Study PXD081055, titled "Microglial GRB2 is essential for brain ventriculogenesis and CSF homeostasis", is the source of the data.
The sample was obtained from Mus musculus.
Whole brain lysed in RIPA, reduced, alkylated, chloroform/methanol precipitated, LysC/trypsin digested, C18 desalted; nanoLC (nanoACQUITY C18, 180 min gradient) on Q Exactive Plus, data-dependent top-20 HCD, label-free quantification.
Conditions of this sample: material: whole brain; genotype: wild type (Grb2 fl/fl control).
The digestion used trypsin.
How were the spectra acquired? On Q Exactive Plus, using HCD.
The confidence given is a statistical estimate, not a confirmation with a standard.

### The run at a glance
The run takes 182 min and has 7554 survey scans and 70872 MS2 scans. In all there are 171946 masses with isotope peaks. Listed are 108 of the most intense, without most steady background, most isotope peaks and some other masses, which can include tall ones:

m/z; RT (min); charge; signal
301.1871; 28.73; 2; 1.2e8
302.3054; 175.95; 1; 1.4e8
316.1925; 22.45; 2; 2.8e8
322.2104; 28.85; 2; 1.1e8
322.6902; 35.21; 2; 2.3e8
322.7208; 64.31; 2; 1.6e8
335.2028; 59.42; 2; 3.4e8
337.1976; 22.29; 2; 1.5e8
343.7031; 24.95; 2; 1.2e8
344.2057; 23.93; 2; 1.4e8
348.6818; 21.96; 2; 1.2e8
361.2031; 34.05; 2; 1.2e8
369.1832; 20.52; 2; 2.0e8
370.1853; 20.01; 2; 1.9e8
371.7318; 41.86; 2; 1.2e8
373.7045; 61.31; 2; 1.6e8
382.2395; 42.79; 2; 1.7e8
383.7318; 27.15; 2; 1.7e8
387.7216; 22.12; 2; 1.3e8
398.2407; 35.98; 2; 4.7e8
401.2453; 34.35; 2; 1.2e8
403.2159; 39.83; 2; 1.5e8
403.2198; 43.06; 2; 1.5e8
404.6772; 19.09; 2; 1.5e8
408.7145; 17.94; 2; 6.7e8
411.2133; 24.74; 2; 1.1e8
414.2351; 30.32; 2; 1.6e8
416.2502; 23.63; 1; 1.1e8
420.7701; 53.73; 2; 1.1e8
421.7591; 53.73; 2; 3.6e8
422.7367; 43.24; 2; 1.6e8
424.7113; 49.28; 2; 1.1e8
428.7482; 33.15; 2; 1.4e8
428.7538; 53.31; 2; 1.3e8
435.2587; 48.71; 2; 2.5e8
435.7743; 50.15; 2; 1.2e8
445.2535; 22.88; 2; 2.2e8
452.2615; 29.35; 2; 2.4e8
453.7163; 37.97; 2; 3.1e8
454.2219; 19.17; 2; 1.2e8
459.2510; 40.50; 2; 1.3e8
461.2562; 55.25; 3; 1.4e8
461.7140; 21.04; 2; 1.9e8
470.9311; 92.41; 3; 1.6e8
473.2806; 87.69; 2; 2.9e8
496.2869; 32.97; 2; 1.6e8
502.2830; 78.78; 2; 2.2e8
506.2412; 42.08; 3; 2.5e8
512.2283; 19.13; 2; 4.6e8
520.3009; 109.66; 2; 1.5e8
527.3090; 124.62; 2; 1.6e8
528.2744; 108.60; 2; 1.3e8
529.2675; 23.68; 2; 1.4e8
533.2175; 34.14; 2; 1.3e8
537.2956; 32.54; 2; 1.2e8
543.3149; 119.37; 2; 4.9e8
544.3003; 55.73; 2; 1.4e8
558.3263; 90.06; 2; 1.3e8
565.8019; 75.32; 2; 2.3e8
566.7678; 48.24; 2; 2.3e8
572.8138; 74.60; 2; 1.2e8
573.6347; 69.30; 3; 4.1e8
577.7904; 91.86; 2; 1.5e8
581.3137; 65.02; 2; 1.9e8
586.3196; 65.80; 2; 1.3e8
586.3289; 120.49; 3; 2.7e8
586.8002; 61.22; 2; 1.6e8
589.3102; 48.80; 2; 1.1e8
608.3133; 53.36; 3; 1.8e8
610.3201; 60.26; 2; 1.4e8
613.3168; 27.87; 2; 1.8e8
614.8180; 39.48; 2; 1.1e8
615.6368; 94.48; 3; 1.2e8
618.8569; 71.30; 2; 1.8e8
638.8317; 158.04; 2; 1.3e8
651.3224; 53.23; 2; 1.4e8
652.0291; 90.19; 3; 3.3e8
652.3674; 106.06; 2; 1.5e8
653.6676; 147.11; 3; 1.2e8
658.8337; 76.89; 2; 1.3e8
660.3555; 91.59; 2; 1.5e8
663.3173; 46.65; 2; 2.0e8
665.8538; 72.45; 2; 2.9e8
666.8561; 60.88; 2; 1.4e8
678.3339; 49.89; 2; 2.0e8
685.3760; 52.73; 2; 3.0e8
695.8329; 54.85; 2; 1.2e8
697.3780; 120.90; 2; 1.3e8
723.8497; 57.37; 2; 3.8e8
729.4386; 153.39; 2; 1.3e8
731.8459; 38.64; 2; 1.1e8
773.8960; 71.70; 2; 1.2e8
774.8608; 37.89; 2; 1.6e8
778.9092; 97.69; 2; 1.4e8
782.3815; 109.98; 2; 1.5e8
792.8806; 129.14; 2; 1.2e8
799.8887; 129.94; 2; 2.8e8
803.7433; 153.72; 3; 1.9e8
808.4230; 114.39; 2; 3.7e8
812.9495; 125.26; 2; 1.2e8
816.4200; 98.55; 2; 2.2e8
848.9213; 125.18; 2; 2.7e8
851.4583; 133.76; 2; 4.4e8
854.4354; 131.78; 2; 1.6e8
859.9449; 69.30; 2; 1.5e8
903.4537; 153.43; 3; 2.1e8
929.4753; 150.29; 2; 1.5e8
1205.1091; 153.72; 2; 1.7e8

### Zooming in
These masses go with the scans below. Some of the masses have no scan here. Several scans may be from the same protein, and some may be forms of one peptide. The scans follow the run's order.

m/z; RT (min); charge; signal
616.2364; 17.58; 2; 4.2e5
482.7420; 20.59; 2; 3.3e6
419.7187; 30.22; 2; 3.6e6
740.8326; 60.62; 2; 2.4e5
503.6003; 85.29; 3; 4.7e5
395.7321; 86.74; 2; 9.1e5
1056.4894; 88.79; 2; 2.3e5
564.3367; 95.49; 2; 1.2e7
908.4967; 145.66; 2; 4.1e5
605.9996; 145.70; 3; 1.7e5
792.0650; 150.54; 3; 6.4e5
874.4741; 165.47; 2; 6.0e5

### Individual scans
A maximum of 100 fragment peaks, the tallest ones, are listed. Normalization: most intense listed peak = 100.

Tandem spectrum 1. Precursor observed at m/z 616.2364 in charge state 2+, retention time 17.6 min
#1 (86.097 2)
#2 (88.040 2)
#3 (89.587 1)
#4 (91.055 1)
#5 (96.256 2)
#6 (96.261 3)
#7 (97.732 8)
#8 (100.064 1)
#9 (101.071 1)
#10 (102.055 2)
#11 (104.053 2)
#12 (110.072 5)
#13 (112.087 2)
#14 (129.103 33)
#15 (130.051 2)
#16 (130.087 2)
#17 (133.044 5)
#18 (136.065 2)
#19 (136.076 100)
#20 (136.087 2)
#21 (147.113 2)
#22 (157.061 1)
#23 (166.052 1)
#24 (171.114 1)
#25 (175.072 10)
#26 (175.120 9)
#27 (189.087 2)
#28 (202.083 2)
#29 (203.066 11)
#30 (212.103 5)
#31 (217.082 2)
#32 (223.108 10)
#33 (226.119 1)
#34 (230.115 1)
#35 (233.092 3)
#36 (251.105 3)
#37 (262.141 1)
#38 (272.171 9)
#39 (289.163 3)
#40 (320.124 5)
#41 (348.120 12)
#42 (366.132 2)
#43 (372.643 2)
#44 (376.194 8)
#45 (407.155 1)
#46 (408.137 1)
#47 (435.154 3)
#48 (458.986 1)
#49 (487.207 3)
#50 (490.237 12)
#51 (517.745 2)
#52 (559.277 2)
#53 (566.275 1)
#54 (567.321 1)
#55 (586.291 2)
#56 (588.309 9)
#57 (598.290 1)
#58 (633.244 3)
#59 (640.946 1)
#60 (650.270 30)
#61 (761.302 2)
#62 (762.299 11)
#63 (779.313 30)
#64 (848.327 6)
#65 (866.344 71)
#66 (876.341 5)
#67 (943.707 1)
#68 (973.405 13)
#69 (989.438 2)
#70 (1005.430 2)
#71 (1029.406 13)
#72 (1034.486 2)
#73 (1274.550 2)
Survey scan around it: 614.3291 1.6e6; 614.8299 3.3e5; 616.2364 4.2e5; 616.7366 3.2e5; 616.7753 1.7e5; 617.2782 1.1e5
Peptide matches:
1. DSYSEC(+57.02)NSNR	0.99
Source protein: Phosphatidylinositol 3,4,5-trisphosphate-dependent Rac exchanger 1 protein (Prex1, Q69ZK0)
Peak labels: 88.040 is a1 | 102.055 is immonium E | 112.087 is immonium R-NH3 | 133.044 is immonium C(cam) | 136.076 is immonium Y | 175.072 is a2 | 175.120 is y1 | 189.087 is SE-CO internal | 202.083 is NS internal | 203.066 is b2 | 217.082 is SE internal | 223.108 is SY-CO internal | 233.092 is SY-H2O internal | 251.105 is SY internal | 289.163 is y2 | 348.120 is b3-H2O | 366.132 is b3 | 376.194 is y3 | 435.154 is b4-H2O | 490.237 is y4 | 633.244 is y5-NH3 | 650.270 is y5 | 761.302 is y6-H2O | 779.313 is y6 | 848.327 is y7-H2O | 866.344 is y7 | 1029.406 is y8

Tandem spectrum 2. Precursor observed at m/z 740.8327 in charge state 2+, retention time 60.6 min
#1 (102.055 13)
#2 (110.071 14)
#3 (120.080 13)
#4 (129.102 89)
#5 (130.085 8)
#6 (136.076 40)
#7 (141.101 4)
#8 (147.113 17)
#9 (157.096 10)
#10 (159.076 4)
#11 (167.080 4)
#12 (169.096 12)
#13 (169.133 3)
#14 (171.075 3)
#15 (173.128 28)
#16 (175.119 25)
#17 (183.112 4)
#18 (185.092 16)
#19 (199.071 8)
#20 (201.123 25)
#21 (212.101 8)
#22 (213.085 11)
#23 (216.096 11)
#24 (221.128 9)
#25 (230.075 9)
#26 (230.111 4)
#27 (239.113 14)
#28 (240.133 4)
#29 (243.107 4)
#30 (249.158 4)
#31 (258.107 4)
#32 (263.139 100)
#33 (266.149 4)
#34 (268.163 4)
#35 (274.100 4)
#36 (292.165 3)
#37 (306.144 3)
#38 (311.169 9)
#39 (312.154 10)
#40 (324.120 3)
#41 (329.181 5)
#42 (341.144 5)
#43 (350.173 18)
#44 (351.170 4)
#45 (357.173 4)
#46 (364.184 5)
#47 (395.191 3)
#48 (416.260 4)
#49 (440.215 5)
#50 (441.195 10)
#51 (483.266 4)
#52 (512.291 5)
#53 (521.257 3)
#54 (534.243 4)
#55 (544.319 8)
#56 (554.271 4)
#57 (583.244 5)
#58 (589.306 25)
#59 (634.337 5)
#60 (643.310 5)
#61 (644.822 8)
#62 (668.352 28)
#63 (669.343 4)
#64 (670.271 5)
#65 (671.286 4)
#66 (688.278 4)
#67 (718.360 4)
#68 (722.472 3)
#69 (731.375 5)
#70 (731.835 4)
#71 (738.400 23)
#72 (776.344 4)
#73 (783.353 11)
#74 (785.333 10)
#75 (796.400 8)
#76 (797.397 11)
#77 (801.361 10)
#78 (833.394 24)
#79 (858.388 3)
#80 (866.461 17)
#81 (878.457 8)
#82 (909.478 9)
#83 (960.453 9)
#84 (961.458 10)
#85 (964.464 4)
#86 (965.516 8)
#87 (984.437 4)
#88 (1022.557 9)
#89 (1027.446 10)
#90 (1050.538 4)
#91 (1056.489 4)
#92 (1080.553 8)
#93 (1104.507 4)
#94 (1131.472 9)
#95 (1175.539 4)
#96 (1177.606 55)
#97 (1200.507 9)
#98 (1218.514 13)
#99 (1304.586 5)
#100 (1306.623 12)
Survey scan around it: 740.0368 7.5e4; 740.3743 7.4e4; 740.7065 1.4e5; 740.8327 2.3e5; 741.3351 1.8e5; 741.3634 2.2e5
Peptide matches:
1. THSTSSSIGSGESPF	0.85
2. none of these	0.15
Source protein: Protein NDRG3 (Ndrg3, Q9QYF9)
Peak labels: 102.055 is immonium E | 110.071 is immonium H | 120.080 is immonium F | 239.113 is b2 | 263.139 is y2 | 274.100 is SGE internal | 350.173 is y3 | 583.244 is b6-H2O | 670.271 is b7-H2O | 688.278 is b7 | 731.835 is parent-H2O 2+ | 783.353 is b8-H2O | 801.361 is b8 | 858.388 is b9 | 984.437 is b11-H2O | 1131.472 is b12 | 1200.507 is b13-H2O | 1218.514 is b13

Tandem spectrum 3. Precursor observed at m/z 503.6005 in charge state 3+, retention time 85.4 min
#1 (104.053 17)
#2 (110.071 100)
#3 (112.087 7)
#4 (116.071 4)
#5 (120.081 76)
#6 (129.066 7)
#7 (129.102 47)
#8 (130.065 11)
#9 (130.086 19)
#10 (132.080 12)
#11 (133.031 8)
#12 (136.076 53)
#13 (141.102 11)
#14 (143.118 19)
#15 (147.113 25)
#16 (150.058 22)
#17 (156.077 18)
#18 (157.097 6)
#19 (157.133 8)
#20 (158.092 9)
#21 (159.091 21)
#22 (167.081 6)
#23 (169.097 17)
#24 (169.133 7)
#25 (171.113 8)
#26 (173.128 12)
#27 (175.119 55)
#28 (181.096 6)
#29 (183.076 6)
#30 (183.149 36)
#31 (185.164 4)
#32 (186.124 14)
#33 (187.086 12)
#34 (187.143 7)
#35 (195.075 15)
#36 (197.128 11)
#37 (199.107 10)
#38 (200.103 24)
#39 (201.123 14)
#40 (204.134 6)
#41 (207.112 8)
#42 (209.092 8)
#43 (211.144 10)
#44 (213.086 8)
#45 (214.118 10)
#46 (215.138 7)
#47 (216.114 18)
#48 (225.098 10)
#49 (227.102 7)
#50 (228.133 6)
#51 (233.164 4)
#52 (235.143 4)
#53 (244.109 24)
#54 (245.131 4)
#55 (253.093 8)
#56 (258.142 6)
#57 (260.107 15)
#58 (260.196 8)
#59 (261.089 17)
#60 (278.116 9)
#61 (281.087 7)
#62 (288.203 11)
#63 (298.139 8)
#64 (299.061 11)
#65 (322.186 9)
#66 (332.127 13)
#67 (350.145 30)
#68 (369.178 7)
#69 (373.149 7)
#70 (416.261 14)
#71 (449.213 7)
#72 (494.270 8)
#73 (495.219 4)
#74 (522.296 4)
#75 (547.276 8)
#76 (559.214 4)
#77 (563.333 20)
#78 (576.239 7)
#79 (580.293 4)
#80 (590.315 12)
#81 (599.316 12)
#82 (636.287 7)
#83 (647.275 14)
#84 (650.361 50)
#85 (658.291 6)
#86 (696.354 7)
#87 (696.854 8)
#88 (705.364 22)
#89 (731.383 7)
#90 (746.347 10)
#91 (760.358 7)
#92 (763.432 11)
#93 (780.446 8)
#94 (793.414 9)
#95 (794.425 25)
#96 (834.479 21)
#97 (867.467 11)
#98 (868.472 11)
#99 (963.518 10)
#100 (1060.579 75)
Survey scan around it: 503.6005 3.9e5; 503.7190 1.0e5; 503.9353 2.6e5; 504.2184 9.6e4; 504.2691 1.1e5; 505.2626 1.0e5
Peptide matches:
1. VPDHPEALSFQIR	0.99
Source protein: Phosphatidylinositol 3,4,5-trisphosphate-dependent Rac exchanger 1 protein (Prex1, Q69ZK0)
Peak labels: 110.071 is immonium H | 112.087 is immonium R-NH3 | 120.081 is immonium F | 158.092 is y1-NH3 | 169.133 is a2 | 175.119 is y1 | 197.128 is b2 | 288.203 is y2 | 298.139 is PEA internal | 350.145 is PDH internal | 416.261 is y3 | 449.213 is b4 | 547.276 is b10 2+ | 563.333 is y4 | 576.239 is PDHPE internal | 590.315 is y10-H2O 2+ | 599.316 is y10 2+ | 647.275 is PDHPEA internal | 650.361 is y5 | 696.354 is y12-H2O 2+ | 696.854 is y12-NH3 2+ | 705.364 is y12 2+ | 746.347 is b7 | 834.479 is y7 | 963.518 is y8 | 1060.579 is y9

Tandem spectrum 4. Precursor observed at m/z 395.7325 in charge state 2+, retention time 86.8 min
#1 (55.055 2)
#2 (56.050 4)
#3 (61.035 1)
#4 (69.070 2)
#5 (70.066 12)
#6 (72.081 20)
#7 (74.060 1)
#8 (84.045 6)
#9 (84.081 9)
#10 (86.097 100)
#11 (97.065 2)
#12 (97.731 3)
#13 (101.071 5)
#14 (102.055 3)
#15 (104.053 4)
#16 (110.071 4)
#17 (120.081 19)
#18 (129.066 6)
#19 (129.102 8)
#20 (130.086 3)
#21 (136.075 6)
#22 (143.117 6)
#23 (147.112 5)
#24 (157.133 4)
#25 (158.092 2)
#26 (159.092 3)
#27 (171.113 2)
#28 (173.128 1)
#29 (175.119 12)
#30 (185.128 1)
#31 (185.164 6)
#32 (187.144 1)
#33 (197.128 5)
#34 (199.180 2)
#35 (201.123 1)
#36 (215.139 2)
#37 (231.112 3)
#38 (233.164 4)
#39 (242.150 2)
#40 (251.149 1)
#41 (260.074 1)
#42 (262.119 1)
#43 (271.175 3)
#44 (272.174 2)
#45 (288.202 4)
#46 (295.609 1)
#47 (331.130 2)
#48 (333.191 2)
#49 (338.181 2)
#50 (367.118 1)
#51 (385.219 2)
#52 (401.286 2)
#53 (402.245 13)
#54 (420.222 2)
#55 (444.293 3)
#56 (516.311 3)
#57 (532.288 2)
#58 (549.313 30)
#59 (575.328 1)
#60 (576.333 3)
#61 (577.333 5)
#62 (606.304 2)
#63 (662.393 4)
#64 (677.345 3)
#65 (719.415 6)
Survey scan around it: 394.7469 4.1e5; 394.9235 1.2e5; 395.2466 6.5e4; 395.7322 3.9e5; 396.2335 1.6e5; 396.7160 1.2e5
Peptide matches:
1. AVANFLR	0.25
2. AVANFIR	0.25
3. none of these	0.50
Source protein: DDRGK domain-containing protein 1 (Ddrgk1, Q80WW9) (or a close relative), if the peptide is right
Peak labels (top candidate): 72.081 is immonium V | 86.097 is immonium L/I | 120.081 is immonium F | 143.117 is a2 | 158.092 is y1-NH3 | 171.113 is b2 | 175.119 is y1 | 242.150 is b3 | 262.119 is NF internal | 271.175 is y2-NH3 | 288.202 is y2 | 338.181 is b4-H2O | 532.288 is y4-NH3 | 549.313 is y4 | 719.415 is y6

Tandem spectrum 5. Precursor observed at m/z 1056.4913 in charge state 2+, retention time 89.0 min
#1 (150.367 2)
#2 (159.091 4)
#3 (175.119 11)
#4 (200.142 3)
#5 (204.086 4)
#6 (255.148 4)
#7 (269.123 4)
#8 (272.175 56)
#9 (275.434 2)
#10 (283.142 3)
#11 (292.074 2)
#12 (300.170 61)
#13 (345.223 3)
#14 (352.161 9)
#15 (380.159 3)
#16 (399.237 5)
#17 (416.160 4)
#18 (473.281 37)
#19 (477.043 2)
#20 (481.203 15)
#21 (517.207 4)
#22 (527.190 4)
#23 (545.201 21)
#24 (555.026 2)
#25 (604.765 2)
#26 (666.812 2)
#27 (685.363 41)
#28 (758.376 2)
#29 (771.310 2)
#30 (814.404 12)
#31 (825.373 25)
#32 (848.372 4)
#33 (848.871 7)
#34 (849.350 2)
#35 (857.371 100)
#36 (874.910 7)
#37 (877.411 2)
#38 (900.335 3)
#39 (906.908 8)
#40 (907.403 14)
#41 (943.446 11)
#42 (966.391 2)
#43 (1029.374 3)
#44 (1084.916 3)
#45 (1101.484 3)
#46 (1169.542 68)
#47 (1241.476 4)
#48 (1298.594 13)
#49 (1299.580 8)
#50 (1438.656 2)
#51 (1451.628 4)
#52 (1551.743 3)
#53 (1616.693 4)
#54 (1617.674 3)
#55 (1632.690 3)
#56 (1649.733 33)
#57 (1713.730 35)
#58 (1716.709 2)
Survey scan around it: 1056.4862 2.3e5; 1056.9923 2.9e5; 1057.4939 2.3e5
Peptide matches:
1. WIVPGGGM(+15.99)EPEEEPDGAAVR	0.99
Source protein: Diphosphoinositol polyphosphate phosphohydrolase 3-alpha (Nudt10, P0C027)
Peak labels: 159.091 is immonium W | 175.119 is y1 | 269.123 is PGGG internal | 272.175 is a2 | 300.170 is b2 | 345.223 is y3 | 399.237 is b3 | 416.160 is PGGGM(+15.99) internal | 473.281 is y5 | 545.201 is PGGGM(+15.99)E internal | 685.363 is y7 | 814.404 is b8 | 825.373 is y17-CH4SO 2+ | 848.372 is y17-H2O 2+ | 848.871 is y17-NH3 2+ | 857.371 is y17 2+ | 874.910 is y18-CH4SO 2+ | 906.908 is y18 2+ | 907.403 is y18 2+ isotope | 943.446 is b9 | 1169.542 is b11 | 1298.594 is b12 | 1616.693 is y16 | 1649.733 is y17-CH4SO | 1713.730 is y17

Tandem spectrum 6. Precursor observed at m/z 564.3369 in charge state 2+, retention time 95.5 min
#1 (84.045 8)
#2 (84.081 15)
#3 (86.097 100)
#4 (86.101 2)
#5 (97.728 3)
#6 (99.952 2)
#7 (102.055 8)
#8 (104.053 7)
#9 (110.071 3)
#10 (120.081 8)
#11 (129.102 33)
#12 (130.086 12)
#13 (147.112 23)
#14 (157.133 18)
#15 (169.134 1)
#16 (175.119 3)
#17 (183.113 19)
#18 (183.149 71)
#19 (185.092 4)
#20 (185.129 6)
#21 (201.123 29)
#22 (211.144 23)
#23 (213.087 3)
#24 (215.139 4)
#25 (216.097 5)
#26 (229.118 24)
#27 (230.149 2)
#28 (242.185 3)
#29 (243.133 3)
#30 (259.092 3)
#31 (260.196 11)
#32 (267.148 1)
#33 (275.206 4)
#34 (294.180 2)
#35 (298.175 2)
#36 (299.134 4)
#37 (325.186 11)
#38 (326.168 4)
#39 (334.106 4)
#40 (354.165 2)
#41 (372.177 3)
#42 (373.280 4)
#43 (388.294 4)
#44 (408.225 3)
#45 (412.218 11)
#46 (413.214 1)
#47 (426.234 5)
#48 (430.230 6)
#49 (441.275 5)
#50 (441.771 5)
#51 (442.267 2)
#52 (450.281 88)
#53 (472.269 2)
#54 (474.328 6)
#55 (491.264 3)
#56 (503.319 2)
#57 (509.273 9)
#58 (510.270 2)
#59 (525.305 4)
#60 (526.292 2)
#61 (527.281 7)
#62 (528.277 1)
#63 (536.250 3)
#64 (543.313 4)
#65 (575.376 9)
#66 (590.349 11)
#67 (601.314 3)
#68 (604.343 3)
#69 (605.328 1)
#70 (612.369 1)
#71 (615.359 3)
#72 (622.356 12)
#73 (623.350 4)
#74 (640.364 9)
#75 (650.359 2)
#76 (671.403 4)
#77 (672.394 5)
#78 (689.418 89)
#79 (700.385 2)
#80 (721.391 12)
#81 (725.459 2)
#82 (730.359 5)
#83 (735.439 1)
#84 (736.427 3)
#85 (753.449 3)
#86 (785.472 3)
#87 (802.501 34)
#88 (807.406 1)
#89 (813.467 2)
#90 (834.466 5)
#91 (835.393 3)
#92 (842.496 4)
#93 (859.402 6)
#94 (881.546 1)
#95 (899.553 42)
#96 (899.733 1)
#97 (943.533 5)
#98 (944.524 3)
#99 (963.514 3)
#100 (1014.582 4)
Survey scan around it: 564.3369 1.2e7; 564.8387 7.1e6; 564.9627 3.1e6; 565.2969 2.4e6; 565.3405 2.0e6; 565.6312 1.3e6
Peptide matches:
1. LDPINTTLLK	0.99
Source protein: Protein NDRG3 (Ndrg3, Q9QYF9)
Peak labels: 84.081 is immonium K-NH3 | 86.097 is immonium L/I | 129.102 is y1-H2O | 130.086 is y1-NH3 | 147.112 is y1 | 183.149 is PI-CO internal | 185.092 is DP-CO internal | 201.123 is a2 | 211.144 is PI internal | 213.087 is DP internal | 215.139 is TL internal | 216.097 is NT internal | 229.118 is b2 | 242.185 is y2-H2O | 260.196 is y2 | 298.175 is a3 | 325.186 is PIN internal | 326.168 is b3 | 373.280 is y3 | 426.234 is PINT internal | 430.230 is INTT internal | 441.275 is y8-H2O 2+ | 441.771 is y8-NH3 2+ | 450.281 is y8 2+ | 474.328 is y4 | 527.281 is PINTT internal | 575.376 is y5 | 640.364 is PINTTL internal | 671.403 is y6-H2O | 672.394 is y6-NH3 | 689.418 is y6 | 785.472 is y7-NH3 | 802.501 is y7 | 881.546 is y8-H2O | 899.553 is y8 | 1014.582 is y9

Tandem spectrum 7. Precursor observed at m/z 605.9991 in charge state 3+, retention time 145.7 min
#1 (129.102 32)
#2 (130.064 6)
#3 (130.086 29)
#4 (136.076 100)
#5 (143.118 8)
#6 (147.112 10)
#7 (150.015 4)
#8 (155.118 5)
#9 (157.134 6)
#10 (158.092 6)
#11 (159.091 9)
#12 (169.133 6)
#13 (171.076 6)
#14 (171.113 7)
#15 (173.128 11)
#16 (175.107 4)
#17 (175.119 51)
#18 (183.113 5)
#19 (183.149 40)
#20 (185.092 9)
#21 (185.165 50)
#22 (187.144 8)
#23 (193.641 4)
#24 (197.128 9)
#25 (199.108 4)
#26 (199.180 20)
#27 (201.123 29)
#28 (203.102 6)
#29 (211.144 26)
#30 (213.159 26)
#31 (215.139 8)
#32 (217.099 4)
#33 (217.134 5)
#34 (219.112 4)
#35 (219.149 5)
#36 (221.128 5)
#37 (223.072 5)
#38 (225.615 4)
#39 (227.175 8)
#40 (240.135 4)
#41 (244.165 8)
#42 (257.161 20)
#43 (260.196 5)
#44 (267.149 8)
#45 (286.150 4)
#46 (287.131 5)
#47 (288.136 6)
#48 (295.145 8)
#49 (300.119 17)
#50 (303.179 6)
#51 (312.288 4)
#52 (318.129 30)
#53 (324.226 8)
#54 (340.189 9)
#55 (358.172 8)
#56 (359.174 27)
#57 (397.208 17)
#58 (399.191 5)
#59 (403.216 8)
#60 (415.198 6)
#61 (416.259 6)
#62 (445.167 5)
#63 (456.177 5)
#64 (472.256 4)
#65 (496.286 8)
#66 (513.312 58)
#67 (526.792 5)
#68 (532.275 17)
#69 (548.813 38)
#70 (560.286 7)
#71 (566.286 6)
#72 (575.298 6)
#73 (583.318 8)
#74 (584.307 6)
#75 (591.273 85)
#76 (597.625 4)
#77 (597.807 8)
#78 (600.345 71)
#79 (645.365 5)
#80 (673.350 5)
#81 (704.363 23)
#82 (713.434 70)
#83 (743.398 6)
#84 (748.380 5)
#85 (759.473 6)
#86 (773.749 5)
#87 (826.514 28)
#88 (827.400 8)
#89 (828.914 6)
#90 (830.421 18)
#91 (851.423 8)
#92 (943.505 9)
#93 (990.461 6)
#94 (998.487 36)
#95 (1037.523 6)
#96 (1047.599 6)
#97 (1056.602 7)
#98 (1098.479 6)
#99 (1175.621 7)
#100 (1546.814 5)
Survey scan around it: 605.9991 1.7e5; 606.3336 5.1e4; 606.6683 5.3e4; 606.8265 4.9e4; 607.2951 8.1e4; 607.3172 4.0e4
Peptide matches:
1. TTDIPLEGYLLSPIQR	0.99
Source protein: Phosphatidylinositol 3,4,5-trisphosphate-dependent Rac exchanger 1 protein (Prex1, Q69ZK0)
Peak labels: 136.076 is immonium Y | 158.092 is y1-NH3 | 175.107 is a2 | 175.119 is y1 | 185.092 is b2-H2O | 203.102 is b2 | 257.161 is y4 2+ | 286.150 is y2-NH3 | 300.119 is b3-H2O | 303.179 is y2 | 318.129 is b3 | 324.226 is IPL internal | 397.208 is PLEG internal | 416.259 is y3 | 496.286 is y4-NH3 | 513.312 is y4 | 583.318 is y5-NH3 | 600.345 is y5 | 673.350 is PLEGYL internal | 713.434 is y6 | 826.514 is y7 | 827.400 is b8 | 990.461 is b9 | 1175.621 is y10

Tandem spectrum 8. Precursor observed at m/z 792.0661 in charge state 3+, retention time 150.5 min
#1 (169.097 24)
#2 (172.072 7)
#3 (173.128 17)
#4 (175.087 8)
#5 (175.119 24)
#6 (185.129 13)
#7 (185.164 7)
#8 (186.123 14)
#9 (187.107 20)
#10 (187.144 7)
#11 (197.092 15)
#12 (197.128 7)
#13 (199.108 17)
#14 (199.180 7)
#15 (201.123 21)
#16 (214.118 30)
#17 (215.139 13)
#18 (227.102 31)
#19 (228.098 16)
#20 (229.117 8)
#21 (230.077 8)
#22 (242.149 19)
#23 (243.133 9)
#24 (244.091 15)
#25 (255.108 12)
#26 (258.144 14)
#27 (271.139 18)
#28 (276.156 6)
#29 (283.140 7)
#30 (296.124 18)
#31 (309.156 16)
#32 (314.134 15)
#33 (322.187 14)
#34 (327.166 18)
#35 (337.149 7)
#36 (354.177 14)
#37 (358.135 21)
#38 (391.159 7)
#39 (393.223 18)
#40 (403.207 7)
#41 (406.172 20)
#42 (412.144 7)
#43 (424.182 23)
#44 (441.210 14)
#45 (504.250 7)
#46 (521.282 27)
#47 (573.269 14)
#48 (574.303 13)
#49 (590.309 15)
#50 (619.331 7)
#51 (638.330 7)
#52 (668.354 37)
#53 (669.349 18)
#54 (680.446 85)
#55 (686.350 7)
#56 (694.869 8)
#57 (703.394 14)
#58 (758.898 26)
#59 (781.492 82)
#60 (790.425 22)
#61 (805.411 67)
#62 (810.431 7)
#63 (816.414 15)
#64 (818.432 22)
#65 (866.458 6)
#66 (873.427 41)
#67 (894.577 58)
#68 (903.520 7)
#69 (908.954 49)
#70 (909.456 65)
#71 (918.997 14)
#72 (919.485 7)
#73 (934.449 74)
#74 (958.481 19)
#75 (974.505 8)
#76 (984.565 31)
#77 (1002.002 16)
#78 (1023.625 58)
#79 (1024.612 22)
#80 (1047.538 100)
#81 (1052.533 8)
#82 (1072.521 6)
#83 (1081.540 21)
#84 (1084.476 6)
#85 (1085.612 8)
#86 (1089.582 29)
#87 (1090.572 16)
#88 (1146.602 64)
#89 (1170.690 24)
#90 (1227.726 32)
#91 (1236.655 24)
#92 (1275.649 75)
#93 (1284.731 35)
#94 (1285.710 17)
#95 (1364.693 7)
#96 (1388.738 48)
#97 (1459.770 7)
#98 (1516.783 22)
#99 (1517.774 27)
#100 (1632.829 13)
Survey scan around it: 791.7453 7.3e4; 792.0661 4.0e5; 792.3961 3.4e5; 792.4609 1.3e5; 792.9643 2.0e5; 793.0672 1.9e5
Peptide matches:
1. VNGTSVANDGALEVLEHFQAFR	0.99
Source protein: Phosphatidylinositol 3,4,5-trisphosphate-dependent Rac exchanger 1 protein (Prex1, Q69ZK0)
Peak labels: 169.097 is SV-H2O internal | 172.072 is NG internal | 175.119 is y1 | 185.129 is AL internal | 186.123 is a2 | 187.107 is SV internal | 197.092 is b2-NH3 | 201.123 is EV-CO internal | 214.118 is b2 | 215.139 is LE-CO internal | 229.117 is EV internal | 230.077 is ND internal | 242.149 is GAL internal | 243.133 is LE internal | 244.091 is DGA internal | 258.144 is SVA internal | 271.139 is b3 | 322.187 is y2 | 354.177 is b4-H2O | 358.135 is ANDG internal | 393.223 is y3 | 403.207 is y6 2+ | 441.210 is b5-H2O | 504.250 is y4-NH3 | 521.282 is y4 | 638.330 is y10 2+ | 668.354 is y5 | 686.350 is y11-NH3 2+ | 694.869 is y11 2+ | 758.898 is y13 2+ | 805.411 is y6 | 816.414 is y14 2+ | 873.427 is y15 2+ | 908.954 is y16 2+ | 909.456 is y16 2+ isotope | 934.449 is y7 | 958.481 is y17 2+ | 1002.002 is y18 2+ | 1047.538 is y8 | 1052.533 is y19 2+ | 1072.521 is y20-NH3 2+ | 1081.540 is b12-H2O | 1146.602 is y9 | 1275.649 is y10 | 1388.738 is y11 | 1459.770 is y12 | 1516.783 is y13 | 1517.774 is y13 isotope

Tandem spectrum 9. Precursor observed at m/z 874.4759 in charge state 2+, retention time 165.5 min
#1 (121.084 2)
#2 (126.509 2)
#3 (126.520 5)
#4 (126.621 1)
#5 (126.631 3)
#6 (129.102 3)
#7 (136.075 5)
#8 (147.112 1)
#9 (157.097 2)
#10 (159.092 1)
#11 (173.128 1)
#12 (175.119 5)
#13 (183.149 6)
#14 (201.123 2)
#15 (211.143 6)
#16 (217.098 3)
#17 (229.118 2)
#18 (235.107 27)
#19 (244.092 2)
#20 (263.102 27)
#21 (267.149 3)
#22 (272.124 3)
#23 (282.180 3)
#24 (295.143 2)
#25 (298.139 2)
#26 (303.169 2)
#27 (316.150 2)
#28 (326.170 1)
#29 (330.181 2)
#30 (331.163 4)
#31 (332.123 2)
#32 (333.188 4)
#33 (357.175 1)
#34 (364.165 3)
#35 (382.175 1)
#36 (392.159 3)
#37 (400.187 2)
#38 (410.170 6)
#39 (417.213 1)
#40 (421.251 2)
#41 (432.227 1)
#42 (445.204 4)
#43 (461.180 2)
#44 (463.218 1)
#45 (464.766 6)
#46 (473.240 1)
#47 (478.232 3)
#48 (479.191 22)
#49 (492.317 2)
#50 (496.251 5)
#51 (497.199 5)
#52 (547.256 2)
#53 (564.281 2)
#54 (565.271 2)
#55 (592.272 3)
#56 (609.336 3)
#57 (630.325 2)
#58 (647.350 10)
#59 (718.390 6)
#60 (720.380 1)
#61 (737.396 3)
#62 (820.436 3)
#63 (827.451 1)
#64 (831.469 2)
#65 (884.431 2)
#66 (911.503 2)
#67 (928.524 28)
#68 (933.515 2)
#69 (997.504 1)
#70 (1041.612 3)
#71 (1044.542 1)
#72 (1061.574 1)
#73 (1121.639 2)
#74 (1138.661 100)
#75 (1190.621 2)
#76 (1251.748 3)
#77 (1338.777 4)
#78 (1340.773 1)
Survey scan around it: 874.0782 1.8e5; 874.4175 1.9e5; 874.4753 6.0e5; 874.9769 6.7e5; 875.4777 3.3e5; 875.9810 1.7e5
Peptide matches:
1. DFFSLPLPLAPEFVR	0.99
Source protein: BMP/retinoic acid-inducible neural-specific protein 2 (Brinp2, Q6DFY8)
Peak labels: 173.128 is SL-CO internal | 175.119 is y1 | 183.149 is LP-CO internal | 201.123 is SL internal | 211.143 is LP internal | 235.107 is a2 | 263.102 is b2 | 267.149 is FF-CO internal | 282.180 is PLA internal | 295.143 is FF internal | 298.139 is APE internal | 382.175 is a3 | 392.159 is b3-H2O | 410.170 is b3 | 421.251 is y3 | 464.766 is y8 2+ | 473.240 is PEFV internal | 479.191 is b4-H2O | 492.317 is PLPLA internal | 497.199 is b4 | 592.272 is b5-H2O | 630.325 is y5-NH3 | 647.350 is y5 | 718.390 is y6 | 831.469 is y7 | 911.503 is y8-NH3 | 928.524 is y8 | 1041.612 is y9 | 1121.639 is y10-NH3 | 1138.661 is y10 | 1251.748 is y11 | 1338.777 is y12

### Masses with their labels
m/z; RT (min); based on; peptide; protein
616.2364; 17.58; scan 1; DSYSEC(+57.02)NSNR; Prex1
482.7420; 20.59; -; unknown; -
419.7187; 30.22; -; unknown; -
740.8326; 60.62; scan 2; THSTSSSIGSGESPF; Ndrg3
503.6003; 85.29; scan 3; VPDHPEALSFQIR; Prex1
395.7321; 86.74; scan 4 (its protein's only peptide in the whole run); AVANFLR (only a guess); Ddrgk1 (or a close relative), if the peptide is right (rests on one peptide)
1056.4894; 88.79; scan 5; WIVPGGGM(+15.99)EPEEEPDGAAVR; Nudt10
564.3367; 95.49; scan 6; LDPINTTLLK; Ndrg3
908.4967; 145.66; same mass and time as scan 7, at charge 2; TTDIPLEGYLLSPIQR; Prex1
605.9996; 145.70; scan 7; TTDIPLEGYLLSPIQR; Prex1
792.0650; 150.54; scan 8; VNGTSVANDGALEVLEHFQAFR; Prex1
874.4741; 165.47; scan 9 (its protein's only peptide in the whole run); DFFSLPLPLAPEFVR; Brinp2 (rests on one peptide)

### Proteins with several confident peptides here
- Scans 1, 3, 7 and 8: 4 peptides of Phosphatidylinositol 3,4,5-trisphosphate-dependent Rac exchanger 1 protein (Prex1, Q69ZK0). These scans cover residues 178-193, 707-719, 749-770 and 1159-1168 of its 1650 residues.
- Scans 2 and 6: 2 peptides of Protein NDRG3 (Ndrg3, Q9QYF9). These scans cover residues 277-286 and 329-343 of its 375 residues.